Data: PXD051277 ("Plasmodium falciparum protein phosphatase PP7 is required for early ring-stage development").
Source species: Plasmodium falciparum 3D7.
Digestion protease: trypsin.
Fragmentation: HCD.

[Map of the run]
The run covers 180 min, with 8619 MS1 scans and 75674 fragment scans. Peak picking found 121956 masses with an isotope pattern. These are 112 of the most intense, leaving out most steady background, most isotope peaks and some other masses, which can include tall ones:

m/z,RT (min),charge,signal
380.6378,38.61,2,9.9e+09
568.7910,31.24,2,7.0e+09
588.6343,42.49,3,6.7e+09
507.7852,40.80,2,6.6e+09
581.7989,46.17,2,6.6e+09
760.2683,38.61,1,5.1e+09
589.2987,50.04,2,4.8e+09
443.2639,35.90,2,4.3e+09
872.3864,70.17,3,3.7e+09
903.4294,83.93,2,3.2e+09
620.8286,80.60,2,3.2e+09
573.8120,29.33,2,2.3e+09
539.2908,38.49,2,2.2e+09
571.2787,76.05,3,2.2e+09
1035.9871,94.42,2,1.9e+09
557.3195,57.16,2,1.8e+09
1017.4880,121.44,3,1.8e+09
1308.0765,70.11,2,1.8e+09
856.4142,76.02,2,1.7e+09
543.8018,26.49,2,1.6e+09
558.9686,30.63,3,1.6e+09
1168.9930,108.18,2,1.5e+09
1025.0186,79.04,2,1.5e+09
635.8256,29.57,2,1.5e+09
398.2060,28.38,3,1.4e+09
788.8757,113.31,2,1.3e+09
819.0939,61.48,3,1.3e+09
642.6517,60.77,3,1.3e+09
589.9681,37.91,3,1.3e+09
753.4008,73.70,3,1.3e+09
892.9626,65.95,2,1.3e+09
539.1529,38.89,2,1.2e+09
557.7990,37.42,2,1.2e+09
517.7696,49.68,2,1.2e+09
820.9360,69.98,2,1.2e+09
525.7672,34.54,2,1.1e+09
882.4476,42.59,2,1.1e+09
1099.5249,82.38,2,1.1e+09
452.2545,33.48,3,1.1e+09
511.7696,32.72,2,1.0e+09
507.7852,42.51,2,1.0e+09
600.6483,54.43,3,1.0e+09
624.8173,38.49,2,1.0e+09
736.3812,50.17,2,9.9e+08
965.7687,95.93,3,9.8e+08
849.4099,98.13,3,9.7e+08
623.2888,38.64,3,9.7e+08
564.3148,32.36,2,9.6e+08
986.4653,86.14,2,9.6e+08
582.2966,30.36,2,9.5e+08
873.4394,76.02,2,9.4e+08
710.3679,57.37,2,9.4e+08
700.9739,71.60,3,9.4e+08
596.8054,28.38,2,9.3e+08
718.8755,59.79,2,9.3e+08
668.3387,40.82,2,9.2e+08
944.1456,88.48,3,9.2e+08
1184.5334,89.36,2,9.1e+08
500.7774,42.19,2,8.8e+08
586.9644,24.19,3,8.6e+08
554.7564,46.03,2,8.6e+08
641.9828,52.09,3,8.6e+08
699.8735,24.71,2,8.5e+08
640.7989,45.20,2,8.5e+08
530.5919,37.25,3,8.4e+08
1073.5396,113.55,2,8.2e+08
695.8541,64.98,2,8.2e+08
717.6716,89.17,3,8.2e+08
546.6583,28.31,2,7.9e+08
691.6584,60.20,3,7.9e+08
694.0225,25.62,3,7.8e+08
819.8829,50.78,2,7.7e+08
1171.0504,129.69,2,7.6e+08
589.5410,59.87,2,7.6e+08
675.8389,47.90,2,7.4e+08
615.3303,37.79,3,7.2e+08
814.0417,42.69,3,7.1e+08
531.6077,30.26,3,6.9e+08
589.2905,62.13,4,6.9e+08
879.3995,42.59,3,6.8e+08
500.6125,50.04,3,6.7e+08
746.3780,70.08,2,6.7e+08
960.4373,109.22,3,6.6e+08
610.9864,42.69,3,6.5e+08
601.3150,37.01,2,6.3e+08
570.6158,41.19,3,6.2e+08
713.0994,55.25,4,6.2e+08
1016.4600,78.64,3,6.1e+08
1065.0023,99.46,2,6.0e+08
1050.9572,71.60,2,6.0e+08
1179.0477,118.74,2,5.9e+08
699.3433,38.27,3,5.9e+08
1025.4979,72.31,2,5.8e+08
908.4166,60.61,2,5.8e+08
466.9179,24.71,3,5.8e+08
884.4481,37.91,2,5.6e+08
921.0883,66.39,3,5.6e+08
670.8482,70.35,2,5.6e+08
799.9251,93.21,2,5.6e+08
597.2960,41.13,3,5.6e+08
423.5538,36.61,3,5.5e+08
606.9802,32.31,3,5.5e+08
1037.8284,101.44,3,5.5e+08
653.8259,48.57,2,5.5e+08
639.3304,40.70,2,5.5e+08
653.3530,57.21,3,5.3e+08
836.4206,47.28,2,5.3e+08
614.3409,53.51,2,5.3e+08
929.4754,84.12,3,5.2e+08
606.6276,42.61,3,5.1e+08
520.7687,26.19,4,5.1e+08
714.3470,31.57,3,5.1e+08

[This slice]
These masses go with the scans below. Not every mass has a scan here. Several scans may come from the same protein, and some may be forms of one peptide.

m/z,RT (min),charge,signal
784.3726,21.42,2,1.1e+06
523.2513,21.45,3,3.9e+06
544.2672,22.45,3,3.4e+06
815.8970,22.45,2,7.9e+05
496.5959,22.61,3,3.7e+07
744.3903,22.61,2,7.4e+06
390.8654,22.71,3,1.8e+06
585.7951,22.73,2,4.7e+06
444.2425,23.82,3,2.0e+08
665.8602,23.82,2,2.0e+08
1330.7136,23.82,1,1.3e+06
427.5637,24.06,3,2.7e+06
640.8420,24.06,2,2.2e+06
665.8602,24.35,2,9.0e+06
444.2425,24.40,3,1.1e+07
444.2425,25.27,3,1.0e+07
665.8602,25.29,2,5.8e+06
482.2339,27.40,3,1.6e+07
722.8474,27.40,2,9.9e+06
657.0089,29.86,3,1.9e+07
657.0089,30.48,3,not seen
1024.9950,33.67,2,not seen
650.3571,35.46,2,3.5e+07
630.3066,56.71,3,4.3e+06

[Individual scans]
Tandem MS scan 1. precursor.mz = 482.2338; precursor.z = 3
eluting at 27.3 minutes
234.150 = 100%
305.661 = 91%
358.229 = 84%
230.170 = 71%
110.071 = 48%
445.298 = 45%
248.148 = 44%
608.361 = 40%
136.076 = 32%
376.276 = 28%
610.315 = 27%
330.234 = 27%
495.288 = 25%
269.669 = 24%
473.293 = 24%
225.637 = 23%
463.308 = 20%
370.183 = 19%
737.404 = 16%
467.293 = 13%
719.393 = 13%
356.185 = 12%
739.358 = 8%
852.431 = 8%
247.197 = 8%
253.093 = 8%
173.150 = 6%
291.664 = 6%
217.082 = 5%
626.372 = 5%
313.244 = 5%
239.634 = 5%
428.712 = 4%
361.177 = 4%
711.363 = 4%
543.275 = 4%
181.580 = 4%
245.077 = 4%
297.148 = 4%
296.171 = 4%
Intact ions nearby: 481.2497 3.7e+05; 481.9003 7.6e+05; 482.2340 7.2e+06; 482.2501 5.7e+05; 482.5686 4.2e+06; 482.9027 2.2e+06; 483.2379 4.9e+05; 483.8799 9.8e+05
What each peak is:
- imm H, 110.07
- imm Y, 136.08
- internal DE-CO, 217.08
- whole tag, 230.17
- b2-NH3++, 239.63
- internal DE, 245.08
- b2++, 248.15
- internal HD, 253.09
- b3-NH3++, 297.15
- b3++, 305.66
- a1, 330.23
- b1, 358.23
- b4-H2O++, 361.18
- b4++, 370.18
- y1, 376.28
- y2-H3PO4, 445.30
- a2, 467.29
- b2, 495.29
- y2, 543.28
- y3-H3PO4, 608.36
- b3, 610.32
- a4, 711.36
- y4-H3PO4, 737.40
- b4, 739.36
- y5-H3PO4, 852.43
Sequences that fit:
  (+229.16)-QHDEYS(+79.97)K(+229.16)	99%
From: Nuclear polyadenylated RNA-binding protein NAB2, putative (PF3D7_0623100, C6KT67)

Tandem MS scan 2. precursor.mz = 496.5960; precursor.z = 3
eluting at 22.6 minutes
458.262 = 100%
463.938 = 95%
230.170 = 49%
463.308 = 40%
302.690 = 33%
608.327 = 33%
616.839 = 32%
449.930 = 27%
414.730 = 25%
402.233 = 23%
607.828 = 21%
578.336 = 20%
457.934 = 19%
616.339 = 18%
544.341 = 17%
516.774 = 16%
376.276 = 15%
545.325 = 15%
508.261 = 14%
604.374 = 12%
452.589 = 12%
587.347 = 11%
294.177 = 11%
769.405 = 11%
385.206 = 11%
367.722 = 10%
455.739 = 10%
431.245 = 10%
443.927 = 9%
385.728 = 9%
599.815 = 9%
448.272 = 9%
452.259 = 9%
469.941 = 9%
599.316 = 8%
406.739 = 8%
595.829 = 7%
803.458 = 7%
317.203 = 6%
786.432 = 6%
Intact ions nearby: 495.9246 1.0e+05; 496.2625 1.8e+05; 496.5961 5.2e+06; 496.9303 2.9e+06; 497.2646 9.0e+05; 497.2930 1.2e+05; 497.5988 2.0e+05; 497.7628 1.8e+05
What each peak is:
- whole tag, 230.17
- b3++, 294.18
- b1, 317.20
- y4++, 367.72
- y1, 376.28
- y5-H3PO4++, 402.23
- b5-H3PO4++, 406.74
- b2, 431.25
- y2, 463.31
- prec-H3PO4+++, 463.94
- y3, 578.34
- b3, 587.35
- y5-H3PO4, 803.46
Sequences that fit:
  (+229.16)-SNRS(+79.97)RDSK(+229.16)	99%
From: Nuclear polyadenylated RNA-binding protein NAB2, putative (PF3D7_0623100, C6KT67)

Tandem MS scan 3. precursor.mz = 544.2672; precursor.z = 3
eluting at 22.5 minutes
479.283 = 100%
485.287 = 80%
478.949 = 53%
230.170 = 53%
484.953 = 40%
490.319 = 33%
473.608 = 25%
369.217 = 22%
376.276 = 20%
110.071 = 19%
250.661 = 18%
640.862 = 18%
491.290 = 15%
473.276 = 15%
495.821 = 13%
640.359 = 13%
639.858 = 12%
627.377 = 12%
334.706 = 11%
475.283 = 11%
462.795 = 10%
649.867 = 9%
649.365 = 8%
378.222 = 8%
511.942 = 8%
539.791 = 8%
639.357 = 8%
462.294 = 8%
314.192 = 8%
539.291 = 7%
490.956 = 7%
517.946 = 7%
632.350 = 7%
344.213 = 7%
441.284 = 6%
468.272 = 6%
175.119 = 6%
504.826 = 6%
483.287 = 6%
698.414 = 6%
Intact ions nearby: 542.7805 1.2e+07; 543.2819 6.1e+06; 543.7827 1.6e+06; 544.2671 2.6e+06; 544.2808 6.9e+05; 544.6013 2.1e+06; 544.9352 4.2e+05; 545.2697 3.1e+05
What each peak is:
- imm H, 110.07
- whole tag, 230.17
- b2++, 250.66
- y3++, 314.19
- b4-H3PO4++, 334.71
- b1, 344.21
- y1, 376.28
- b2-NH3, 483.29
- y2, 490.32
- y3, 627.38
- y4, 698.41
Sequences that fit:
  (+229.16)-NRVS(+79.97)S(+79.97)AHNK(+229.16)	99%
From: Nuclear polyadenylated RNA-binding protein NAB2, putative (PF3D7_0623100, C6KT67)

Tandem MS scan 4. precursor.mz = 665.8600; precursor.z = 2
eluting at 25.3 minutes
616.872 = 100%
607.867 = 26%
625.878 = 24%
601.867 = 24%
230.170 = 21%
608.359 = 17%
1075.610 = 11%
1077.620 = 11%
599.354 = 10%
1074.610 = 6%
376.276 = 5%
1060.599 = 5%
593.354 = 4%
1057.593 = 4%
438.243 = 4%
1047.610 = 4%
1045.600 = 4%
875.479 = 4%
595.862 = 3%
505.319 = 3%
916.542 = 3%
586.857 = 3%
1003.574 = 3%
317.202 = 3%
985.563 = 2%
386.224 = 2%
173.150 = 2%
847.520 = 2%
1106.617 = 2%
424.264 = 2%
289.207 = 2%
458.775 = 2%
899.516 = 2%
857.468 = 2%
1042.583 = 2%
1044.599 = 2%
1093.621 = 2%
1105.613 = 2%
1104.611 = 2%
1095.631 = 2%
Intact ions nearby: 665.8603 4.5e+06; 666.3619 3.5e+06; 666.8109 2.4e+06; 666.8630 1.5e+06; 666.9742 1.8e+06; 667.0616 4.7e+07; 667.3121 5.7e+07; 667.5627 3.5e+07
What each peak is:
- whole tag, 230.17
- a1, 289.21
- b1, 317.20
- y1, 376.28
- b2-H3PO4, 386.22
- y5++, 424.26
- y6-H3PO4++, 458.78
- y2, 505.32
- prec-H3PO4++, 616.87
- y5, 847.52
- b6-H3PO4, 857.47
- y6-H3PO4, 916.54
Sequences that fit:
  (+229.16)-SS(+79.97)SVREK(+229.16)	98%
From: Nuclear polyadenylated RNA-binding protein NAB2, putative (PF3D7_0623100, C6KT67)

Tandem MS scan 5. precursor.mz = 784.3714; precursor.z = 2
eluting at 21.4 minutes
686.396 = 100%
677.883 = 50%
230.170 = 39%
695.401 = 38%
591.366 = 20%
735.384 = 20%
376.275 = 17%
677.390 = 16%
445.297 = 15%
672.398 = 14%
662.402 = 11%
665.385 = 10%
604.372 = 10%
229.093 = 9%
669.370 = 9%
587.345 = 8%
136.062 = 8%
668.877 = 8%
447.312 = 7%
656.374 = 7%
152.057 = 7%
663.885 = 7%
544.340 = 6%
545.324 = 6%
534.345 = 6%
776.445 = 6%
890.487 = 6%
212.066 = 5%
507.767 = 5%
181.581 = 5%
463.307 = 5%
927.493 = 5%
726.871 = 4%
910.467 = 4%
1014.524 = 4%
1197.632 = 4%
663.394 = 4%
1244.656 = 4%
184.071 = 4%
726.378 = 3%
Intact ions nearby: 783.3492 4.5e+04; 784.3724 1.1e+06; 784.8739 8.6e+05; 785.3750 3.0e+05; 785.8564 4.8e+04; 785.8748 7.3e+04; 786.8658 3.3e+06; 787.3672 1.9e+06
What each peak is:
- whole tag, 230.17
- y1, 376.28
- y2-H3PO4, 445.30
- b3, 587.35
- b4-H3PO4, 656.37
- prec-H3PO4++, 735.38
- b6-H3PO4, 927.49
Sequences that fit:
  (+229.16)-SNRS(+79.97)RDS(+79.97)K(+229.16)	85%
  (+229.16)-S(+79.97)NRSRDS(+79.97)K(+229.16)	5%
Too few site-determining ions to place the modification firmly.
From: Nuclear polyadenylated RNA-binding protein NAB2, putative (PF3D7_0623100, C6KT67)

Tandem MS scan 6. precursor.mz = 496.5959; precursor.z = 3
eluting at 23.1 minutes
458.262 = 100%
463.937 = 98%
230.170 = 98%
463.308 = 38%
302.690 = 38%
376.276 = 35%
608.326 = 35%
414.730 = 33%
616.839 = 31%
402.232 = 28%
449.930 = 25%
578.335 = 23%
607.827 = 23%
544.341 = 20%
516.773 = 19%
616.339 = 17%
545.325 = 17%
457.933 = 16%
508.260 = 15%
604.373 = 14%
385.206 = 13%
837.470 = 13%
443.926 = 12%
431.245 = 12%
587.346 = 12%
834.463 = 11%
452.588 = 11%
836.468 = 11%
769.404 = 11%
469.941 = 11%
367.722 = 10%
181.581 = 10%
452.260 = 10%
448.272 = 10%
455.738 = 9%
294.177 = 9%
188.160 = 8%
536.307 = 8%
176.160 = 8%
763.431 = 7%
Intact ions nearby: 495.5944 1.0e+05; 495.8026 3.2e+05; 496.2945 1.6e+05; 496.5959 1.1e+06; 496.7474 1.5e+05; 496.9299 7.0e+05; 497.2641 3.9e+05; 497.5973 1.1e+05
Same precursor as scan 2. Recurring here: scan 2's b2, b3, b3++, y1, y2, y3 and y4++.
What each peak is:
- whole tag, 230.17
- b3++, 294.18
- y4++, 367.72
- y1, 376.28
- y5-H3PO4++, 402.23
- b2, 431.25
- y2, 463.31
- prec-H3PO4+++, 463.94
- y3, 578.34
- b3, 587.35
Sequences that fit:
  (+229.16)-SNRS(+79.97)RDSK(+229.16)	99%
From: Nuclear polyadenylated RNA-binding protein NAB2, putative (PF3D7_0623100, C6KT67)

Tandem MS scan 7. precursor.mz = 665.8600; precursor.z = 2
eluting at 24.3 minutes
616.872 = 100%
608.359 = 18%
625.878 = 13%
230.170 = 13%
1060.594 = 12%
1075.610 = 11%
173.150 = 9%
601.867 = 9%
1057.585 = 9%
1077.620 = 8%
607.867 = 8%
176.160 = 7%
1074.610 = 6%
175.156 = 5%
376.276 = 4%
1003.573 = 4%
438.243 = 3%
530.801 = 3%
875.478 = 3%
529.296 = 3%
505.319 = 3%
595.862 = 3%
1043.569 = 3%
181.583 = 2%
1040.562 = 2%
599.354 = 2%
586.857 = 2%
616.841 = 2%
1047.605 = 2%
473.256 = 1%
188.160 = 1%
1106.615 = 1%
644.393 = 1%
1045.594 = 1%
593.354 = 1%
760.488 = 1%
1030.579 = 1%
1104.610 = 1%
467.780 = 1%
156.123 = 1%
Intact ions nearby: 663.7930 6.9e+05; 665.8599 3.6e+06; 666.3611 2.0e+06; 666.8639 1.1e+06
What each peak is:
- whole tag, 230.17
- y1, 376.28
- y6++, 467.78
- b3-H3PO4, 473.26
- y2, 505.32
- prec-H3PO4++, 616.87
- y3-NH3, 644.39
- y4, 760.49
Sequences that fit:
  (+229.16)-S(+79.97)SSVREK(+229.16)	85%
  (+229.16)-SS(+79.97)SVREK(+229.16)	5%
  (+229.16)-SSS(+79.97)VREK(+229.16)	5%
Too few site-determining ions to place the modification firmly.
From: Nuclear polyadenylated RNA-binding protein NAB2, putative (PF3D7_0623100, C6KT67)

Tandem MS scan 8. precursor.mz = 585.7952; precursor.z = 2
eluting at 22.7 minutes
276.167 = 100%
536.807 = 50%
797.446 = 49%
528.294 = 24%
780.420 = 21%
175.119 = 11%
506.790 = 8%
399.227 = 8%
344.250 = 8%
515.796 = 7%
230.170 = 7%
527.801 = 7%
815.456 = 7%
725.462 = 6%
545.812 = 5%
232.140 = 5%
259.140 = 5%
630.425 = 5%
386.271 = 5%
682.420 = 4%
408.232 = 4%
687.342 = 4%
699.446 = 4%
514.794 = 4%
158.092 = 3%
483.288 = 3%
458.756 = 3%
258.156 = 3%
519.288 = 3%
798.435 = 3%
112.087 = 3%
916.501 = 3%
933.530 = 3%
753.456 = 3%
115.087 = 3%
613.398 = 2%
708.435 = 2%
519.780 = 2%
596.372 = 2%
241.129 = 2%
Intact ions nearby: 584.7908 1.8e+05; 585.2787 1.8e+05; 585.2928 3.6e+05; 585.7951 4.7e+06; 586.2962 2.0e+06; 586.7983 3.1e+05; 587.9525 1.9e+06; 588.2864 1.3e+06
What each peak is:
- imm R-NH3, 112.09
- y1-NH3, 158.09
- y1, 175.12
- whole tag, 230.17
- y2-H2O, 258.16
- y2-NH3, 259.14
- y2, 276.17
- b1, 386.27
- b5-H3PO4++, 399.23
- b2-NH3, 483.29
- prec-H3PO4++, 536.81
- b3-NH3, 596.37
- b3, 613.40
- b4-H3PO4, 682.42
- y6-H3PO4, 687.34
- b5-H3PO4, 797.45
Sequences that fit:
  (+229.16)-RNLS(+79.97)DTR	99%
From: Nuclear polyadenylated RNA-binding protein NAB2, putative (PF3D7_0623100, C6KT67)

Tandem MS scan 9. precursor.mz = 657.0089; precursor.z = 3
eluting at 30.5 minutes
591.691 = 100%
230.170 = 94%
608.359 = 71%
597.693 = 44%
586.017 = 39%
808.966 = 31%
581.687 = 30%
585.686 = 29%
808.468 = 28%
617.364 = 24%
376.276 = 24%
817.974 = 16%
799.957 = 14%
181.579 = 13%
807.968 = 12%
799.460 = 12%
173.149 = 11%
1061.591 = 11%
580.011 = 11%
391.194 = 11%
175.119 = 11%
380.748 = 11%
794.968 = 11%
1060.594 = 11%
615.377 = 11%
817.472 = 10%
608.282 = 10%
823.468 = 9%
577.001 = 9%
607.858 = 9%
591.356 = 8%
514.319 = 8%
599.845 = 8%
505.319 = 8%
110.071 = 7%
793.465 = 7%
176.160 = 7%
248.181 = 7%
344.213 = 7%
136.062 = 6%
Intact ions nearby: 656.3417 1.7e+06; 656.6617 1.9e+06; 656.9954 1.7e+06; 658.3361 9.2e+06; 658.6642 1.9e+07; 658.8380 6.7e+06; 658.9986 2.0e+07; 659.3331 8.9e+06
What each peak is:
- whole tag, 230.17
- y1, 376.28
- y4++, 380.75
- y2, 505.32
Sequences that fit:
  (+229.16)-S(+79.97)NK(+229.16)SSS(+79.97)VREK(+229.16)	25%
  (+229.16)-S(+79.97)NK(+229.16)SS(+79.97)SVREK(+229.16)	15%
  (+229.16)-S(+79.97)NK(+229.16)S(+79.97)SSVREK(+229.16)	15%
  (+229.16)-SNK(+229.16)S(+79.97)SS(+79.97)VREK(+229.16)	15%
Too few site-determining ions to place the modification firmly.
From: Nuclear polyadenylated RNA-binding protein NAB2, putative (PF3D7_0623100, C6KT67), if the peptide is right

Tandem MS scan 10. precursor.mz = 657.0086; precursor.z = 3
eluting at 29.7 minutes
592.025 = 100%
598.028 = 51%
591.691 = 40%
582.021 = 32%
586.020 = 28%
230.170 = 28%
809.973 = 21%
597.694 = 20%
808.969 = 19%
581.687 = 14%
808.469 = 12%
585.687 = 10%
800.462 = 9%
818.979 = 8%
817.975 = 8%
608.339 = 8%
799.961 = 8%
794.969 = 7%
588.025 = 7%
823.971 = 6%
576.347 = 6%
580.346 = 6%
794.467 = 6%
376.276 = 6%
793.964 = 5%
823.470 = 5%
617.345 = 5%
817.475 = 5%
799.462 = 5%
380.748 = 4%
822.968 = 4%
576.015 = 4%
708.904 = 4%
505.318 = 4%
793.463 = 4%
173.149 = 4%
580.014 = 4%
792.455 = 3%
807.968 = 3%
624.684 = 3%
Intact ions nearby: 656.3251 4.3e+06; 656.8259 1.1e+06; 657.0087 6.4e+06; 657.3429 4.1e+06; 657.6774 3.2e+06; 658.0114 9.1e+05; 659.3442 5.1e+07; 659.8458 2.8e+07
What each peak is:
- whole tag, 230.17
- y1, 376.28
- y4++, 380.75
- y2, 505.32
Sequences that fit:
  (+229.16)-S(+79.97)NK(+229.16)SSS(+79.97)VREK(+229.16)	20%
  (+229.16)-SNK(+229.16)SS(+79.97)S(+79.97)VREK(+229.16)	15%
  (+229.16)-S(+79.97)NK(+229.16)S(+79.97)SSVREK(+229.16)	15%
  (+229.16)-SNK(+229.16)S(+79.97)SS(+79.97)VREK(+229.16)	15%
Too few site-determining ions to place the modification firmly.
From: Nuclear polyadenylated RNA-binding protein NAB2, putative (PF3D7_0623100, C6KT67), if the peptide is right

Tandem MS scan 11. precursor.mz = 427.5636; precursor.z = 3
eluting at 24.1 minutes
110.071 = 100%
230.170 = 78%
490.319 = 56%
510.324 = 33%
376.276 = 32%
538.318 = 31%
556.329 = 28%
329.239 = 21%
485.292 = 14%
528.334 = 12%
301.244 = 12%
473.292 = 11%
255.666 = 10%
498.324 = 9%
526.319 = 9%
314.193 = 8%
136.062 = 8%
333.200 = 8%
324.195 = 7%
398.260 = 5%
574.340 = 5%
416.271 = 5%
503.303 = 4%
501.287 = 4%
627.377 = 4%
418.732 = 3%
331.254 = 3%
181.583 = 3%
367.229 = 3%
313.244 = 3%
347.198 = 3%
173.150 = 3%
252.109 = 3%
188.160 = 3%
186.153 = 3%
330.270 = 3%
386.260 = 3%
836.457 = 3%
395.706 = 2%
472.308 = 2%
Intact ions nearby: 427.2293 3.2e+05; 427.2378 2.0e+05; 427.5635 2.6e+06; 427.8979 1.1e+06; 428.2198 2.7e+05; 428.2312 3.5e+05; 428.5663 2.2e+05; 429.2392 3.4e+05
Relative to scan 3, this peptide measures about 350.11 Da lighter. Recurring here: scan 3's y1, y2, y3 and y3++.
What each peak is:
- imm H, 110.07
- whole tag, 230.17
- internal HN, 252.11
- a1, 301.24
- y3++, 314.19
- b1, 329.24
- b5-H3PO4++, 347.20
- y1, 376.28
- b2-H2O, 398.26
- b2, 416.27
- y2-H2O, 472.31
- y2-NH3, 473.29
- b3-H3PO4, 485.29
- y2, 490.32
- b4-H3PO4, 556.33
- y3, 627.38
Sequences that fit:
  (+229.16)-VSS(+79.97)AHNK(+229.16)	85%
  (+229.16)-VS(+79.97)SAHNK(+229.16)	10%
Too few site-determining ions to place the modification firmly.
From: Nuclear polyadenylated RNA-binding protein NAB2, putative (PF3D7_0623100, C6KT67)

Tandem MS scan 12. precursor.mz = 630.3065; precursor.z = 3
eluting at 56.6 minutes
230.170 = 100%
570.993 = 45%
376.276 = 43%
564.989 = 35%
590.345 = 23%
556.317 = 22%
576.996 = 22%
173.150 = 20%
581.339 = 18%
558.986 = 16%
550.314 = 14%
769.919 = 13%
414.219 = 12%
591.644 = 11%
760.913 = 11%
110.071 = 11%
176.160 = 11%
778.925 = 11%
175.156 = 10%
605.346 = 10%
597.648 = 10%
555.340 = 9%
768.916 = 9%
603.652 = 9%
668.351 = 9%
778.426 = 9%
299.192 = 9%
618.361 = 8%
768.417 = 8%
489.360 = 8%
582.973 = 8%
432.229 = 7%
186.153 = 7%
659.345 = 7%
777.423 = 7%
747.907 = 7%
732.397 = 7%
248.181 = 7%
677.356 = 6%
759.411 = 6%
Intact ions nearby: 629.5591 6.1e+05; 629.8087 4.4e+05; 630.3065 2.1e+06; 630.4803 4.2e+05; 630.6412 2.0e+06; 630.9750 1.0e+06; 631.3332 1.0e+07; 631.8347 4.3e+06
What each peak is:
- whole tag, 230.17
- y1, 376.28
- b2-H2O, 414.22
- b2, 432.23
- y5++, 555.34
- prec-H3PO4+++, 597.65
- y3, 605.35
Sequences that fit:
  (+229.16)-SDT(+79.97)S(+79.97)FK(+229.16)NDK(+229.16)	55%
  (+229.16)-S(+79.97)DTS(+79.97)FK(+229.16)NDK(+229.16)	20%
  (+229.16)-S(+79.97)DT(+79.97)SFK(+229.16)NDK(+229.16)	15%
Too few site-determining ions to place the modification firmly.
From: Nuclear polyadenylated RNA-binding protein NAB2, putative (PF3D7_0623100, C6KT67)

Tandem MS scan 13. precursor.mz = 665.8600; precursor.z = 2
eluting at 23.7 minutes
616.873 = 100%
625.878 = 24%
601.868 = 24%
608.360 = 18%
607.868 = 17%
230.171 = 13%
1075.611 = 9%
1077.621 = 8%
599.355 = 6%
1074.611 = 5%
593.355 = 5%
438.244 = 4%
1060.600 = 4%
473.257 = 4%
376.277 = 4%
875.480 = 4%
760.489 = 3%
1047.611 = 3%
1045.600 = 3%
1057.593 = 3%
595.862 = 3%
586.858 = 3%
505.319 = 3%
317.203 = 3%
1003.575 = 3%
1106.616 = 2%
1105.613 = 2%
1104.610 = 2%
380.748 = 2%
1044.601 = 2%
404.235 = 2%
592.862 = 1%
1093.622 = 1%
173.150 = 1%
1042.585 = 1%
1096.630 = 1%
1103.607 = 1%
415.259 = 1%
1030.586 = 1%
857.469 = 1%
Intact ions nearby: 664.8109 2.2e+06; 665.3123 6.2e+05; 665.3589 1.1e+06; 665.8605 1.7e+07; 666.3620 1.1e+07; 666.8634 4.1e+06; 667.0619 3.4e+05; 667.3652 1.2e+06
Same precursor as scan 4, but 2 min earlier. A modification may sit on another residue here, which would move the fragments between the two sites. The peaks in common include scan 4's b1, y1 and y2.
What each peak is:
- whole tag, 230.17
- b1, 317.20
- y1, 376.28
- y4++, 380.75
- b2, 404.24
- y5-H3PO4++, 415.26
- b3-H3PO4, 473.26
- y2, 505.32
- prec-H3PO4++, 616.87
- y4, 760.49
- b6-H3PO4, 857.47
Sequences that fit:
  (+229.16)-SSS(+79.97)VREK(+229.16)	98%
From: Nuclear polyadenylated RNA-binding protein NAB2, putative (PF3D7_0623100, C6KT67)

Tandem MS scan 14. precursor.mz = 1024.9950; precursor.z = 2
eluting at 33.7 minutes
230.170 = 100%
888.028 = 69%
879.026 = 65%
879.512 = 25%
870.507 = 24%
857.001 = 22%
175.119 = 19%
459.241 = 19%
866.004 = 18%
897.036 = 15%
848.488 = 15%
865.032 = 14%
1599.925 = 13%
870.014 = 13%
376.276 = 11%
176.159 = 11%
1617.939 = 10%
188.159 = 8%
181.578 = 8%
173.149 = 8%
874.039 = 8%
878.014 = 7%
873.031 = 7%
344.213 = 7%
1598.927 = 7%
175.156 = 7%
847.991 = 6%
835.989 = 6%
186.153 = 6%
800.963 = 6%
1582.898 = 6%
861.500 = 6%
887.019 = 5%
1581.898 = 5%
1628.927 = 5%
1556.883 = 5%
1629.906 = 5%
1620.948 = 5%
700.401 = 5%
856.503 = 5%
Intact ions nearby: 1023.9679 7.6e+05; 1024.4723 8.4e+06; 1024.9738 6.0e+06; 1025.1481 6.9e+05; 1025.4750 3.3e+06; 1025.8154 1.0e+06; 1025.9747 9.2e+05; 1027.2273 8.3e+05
What each peak is:
- whole tag, 230.17
- y1, 376.28
Sequences that fit:
  (+229.16)-S(+79.97)NK(+229.16)SS(+79.97)S(+79.97)VREK(+229.16)	15%
  (+229.16)-S(+79.97)NK(+229.16)S(+79.97)SS(+79.97)VREK(+229.16)	10%
  (+229.16)-S(+79.97)NK(+229.16)S(+79.97)S(+79.97)SVREK(+229.16)	10%
  (+229.16)-SNK(+229.16)S(+79.97)S(+79.97)S(+79.97)VREK(+229.16)	5%
Too few site-determining ions to place the modification firmly.
From: Nuclear polyadenylated RNA-binding protein NAB2, putative (PF3D7_0623100, C6KT67), if the peptide is right

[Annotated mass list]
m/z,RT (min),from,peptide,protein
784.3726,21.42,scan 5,(+229.16)-SNRS(+79.97)RDS(+79.97)K(+229.16) (site uncertain),"Nuclear polyadenylated RNA-binding protein NAB2, putative (C6KT67)"
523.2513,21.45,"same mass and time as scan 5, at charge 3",(+229.16)-SNRS(+79.97)RDS(+79.97)K(+229.16) (site uncertain),"Nuclear polyadenylated RNA-binding protein NAB2, putative (C6KT67)"
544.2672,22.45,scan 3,(+229.16)-NRVS(+79.97)S(+79.97)AHNK(+229.16),"Nuclear polyadenylated RNA-binding protein NAB2, putative (C6KT67)"
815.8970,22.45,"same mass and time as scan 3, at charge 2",(+229.16)-NRVS(+79.97)S(+79.97)AHNK(+229.16),"Nuclear polyadenylated RNA-binding protein NAB2, putative (C6KT67)"
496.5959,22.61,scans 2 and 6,(+229.16)-SNRS(+79.97)RDSK(+229.16),"Nuclear polyadenylated RNA-binding protein NAB2, putative (C6KT67)"
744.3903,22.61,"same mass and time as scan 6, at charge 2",(+229.16)-SNRS(+79.97)RDSK(+229.16),"Nuclear polyadenylated RNA-binding protein NAB2, putative (C6KT67)"
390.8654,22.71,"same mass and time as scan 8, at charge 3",(+229.16)-RNLS(+79.97)DTR,"Nuclear polyadenylated RNA-binding protein NAB2, putative (C6KT67)"
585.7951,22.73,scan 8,(+229.16)-RNLS(+79.97)DTR,"Nuclear polyadenylated RNA-binding protein NAB2, putative (C6KT67)"
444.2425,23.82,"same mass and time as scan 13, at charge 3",(+229.16)-SSS(+79.97)VREK(+229.16),"Nuclear polyadenylated RNA-binding protein NAB2, putative (C6KT67)"
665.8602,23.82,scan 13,(+229.16)-SSS(+79.97)VREK(+229.16),"Nuclear polyadenylated RNA-binding protein NAB2, putative (C6KT67)"
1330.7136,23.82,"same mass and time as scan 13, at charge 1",(+229.16)-SSS(+79.97)VREK(+229.16),"Nuclear polyadenylated RNA-binding protein NAB2, putative (C6KT67)"
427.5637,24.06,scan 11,(+229.16)-VSS(+79.97)AHNK(+229.16) (site uncertain),"Nuclear polyadenylated RNA-binding protein NAB2, putative (C6KT67)"
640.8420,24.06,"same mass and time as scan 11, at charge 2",(+229.16)-VSS(+79.97)AHNK(+229.16) (site uncertain),"Nuclear polyadenylated RNA-binding protein NAB2, putative (C6KT67)"
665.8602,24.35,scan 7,(+229.16)-S(+79.97)SSVREK(+229.16) (site uncertain),"Nuclear polyadenylated RNA-binding protein NAB2, putative (C6KT67)"
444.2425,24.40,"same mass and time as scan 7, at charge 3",(+229.16)-S(+79.97)SSVREK(+229.16) (site uncertain),"Nuclear polyadenylated RNA-binding protein NAB2, putative (C6KT67)"
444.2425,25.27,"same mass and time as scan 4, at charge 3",(+229.16)-SS(+79.97)SVREK(+229.16),"Nuclear polyadenylated RNA-binding protein NAB2, putative (C6KT67)"
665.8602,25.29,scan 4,(+229.16)-SS(+79.97)SVREK(+229.16),"Nuclear polyadenylated RNA-binding protein NAB2, putative (C6KT67)"
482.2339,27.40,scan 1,(+229.16)-QHDEYS(+79.97)K(+229.16),"Nuclear polyadenylated RNA-binding protein NAB2, putative (C6KT67)"
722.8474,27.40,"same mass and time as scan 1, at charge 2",(+229.16)-QHDEYS(+79.97)K(+229.16),"Nuclear polyadenylated RNA-binding protein NAB2, putative (C6KT67)"
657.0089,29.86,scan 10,(+229.16)-S(+79.97)NK(+229.16)SSS(+79.97)VREK(+229.16) (only a guess),"Nuclear polyadenylated RNA-binding protein NAB2, putative (C6KT67), if the peptide is right"
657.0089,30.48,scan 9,(+229.16)-S(+79.97)NK(+229.16)SSS(+79.97)VREK(+229.16) (only a guess),"Nuclear polyadenylated RNA-binding protein NAB2, putative (C6KT67), if the peptide is right"
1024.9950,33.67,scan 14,(+229.16)-S(+79.97)NK(+229.16)SS(+79.97)S(+79.97)VREK(+229.16) (only a guess),"Nuclear polyadenylated RNA-binding protein NAB2, putative (C6KT67), if the peptide is right"
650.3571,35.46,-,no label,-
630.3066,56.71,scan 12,(+229.16)-SDT(+79.97)S(+79.97)FK(+229.16)NDK(+229.16) (site uncertain),"Nuclear polyadenylated RNA-binding protein NAB2, putative (C6KT67)"

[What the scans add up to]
- Scans 1, 2, 3, 4, 5, 6, 7, 8, 11, 12 and 13: 7 peptides of Nuclear polyadenylated RNA-binding protein NAB2, putative (PF3D7_0623100, C6KT67). These scans cover residues 82-90, 94-124 and 134-140 of its 786 residues. Scans 9, 10 and 14 may belong here too.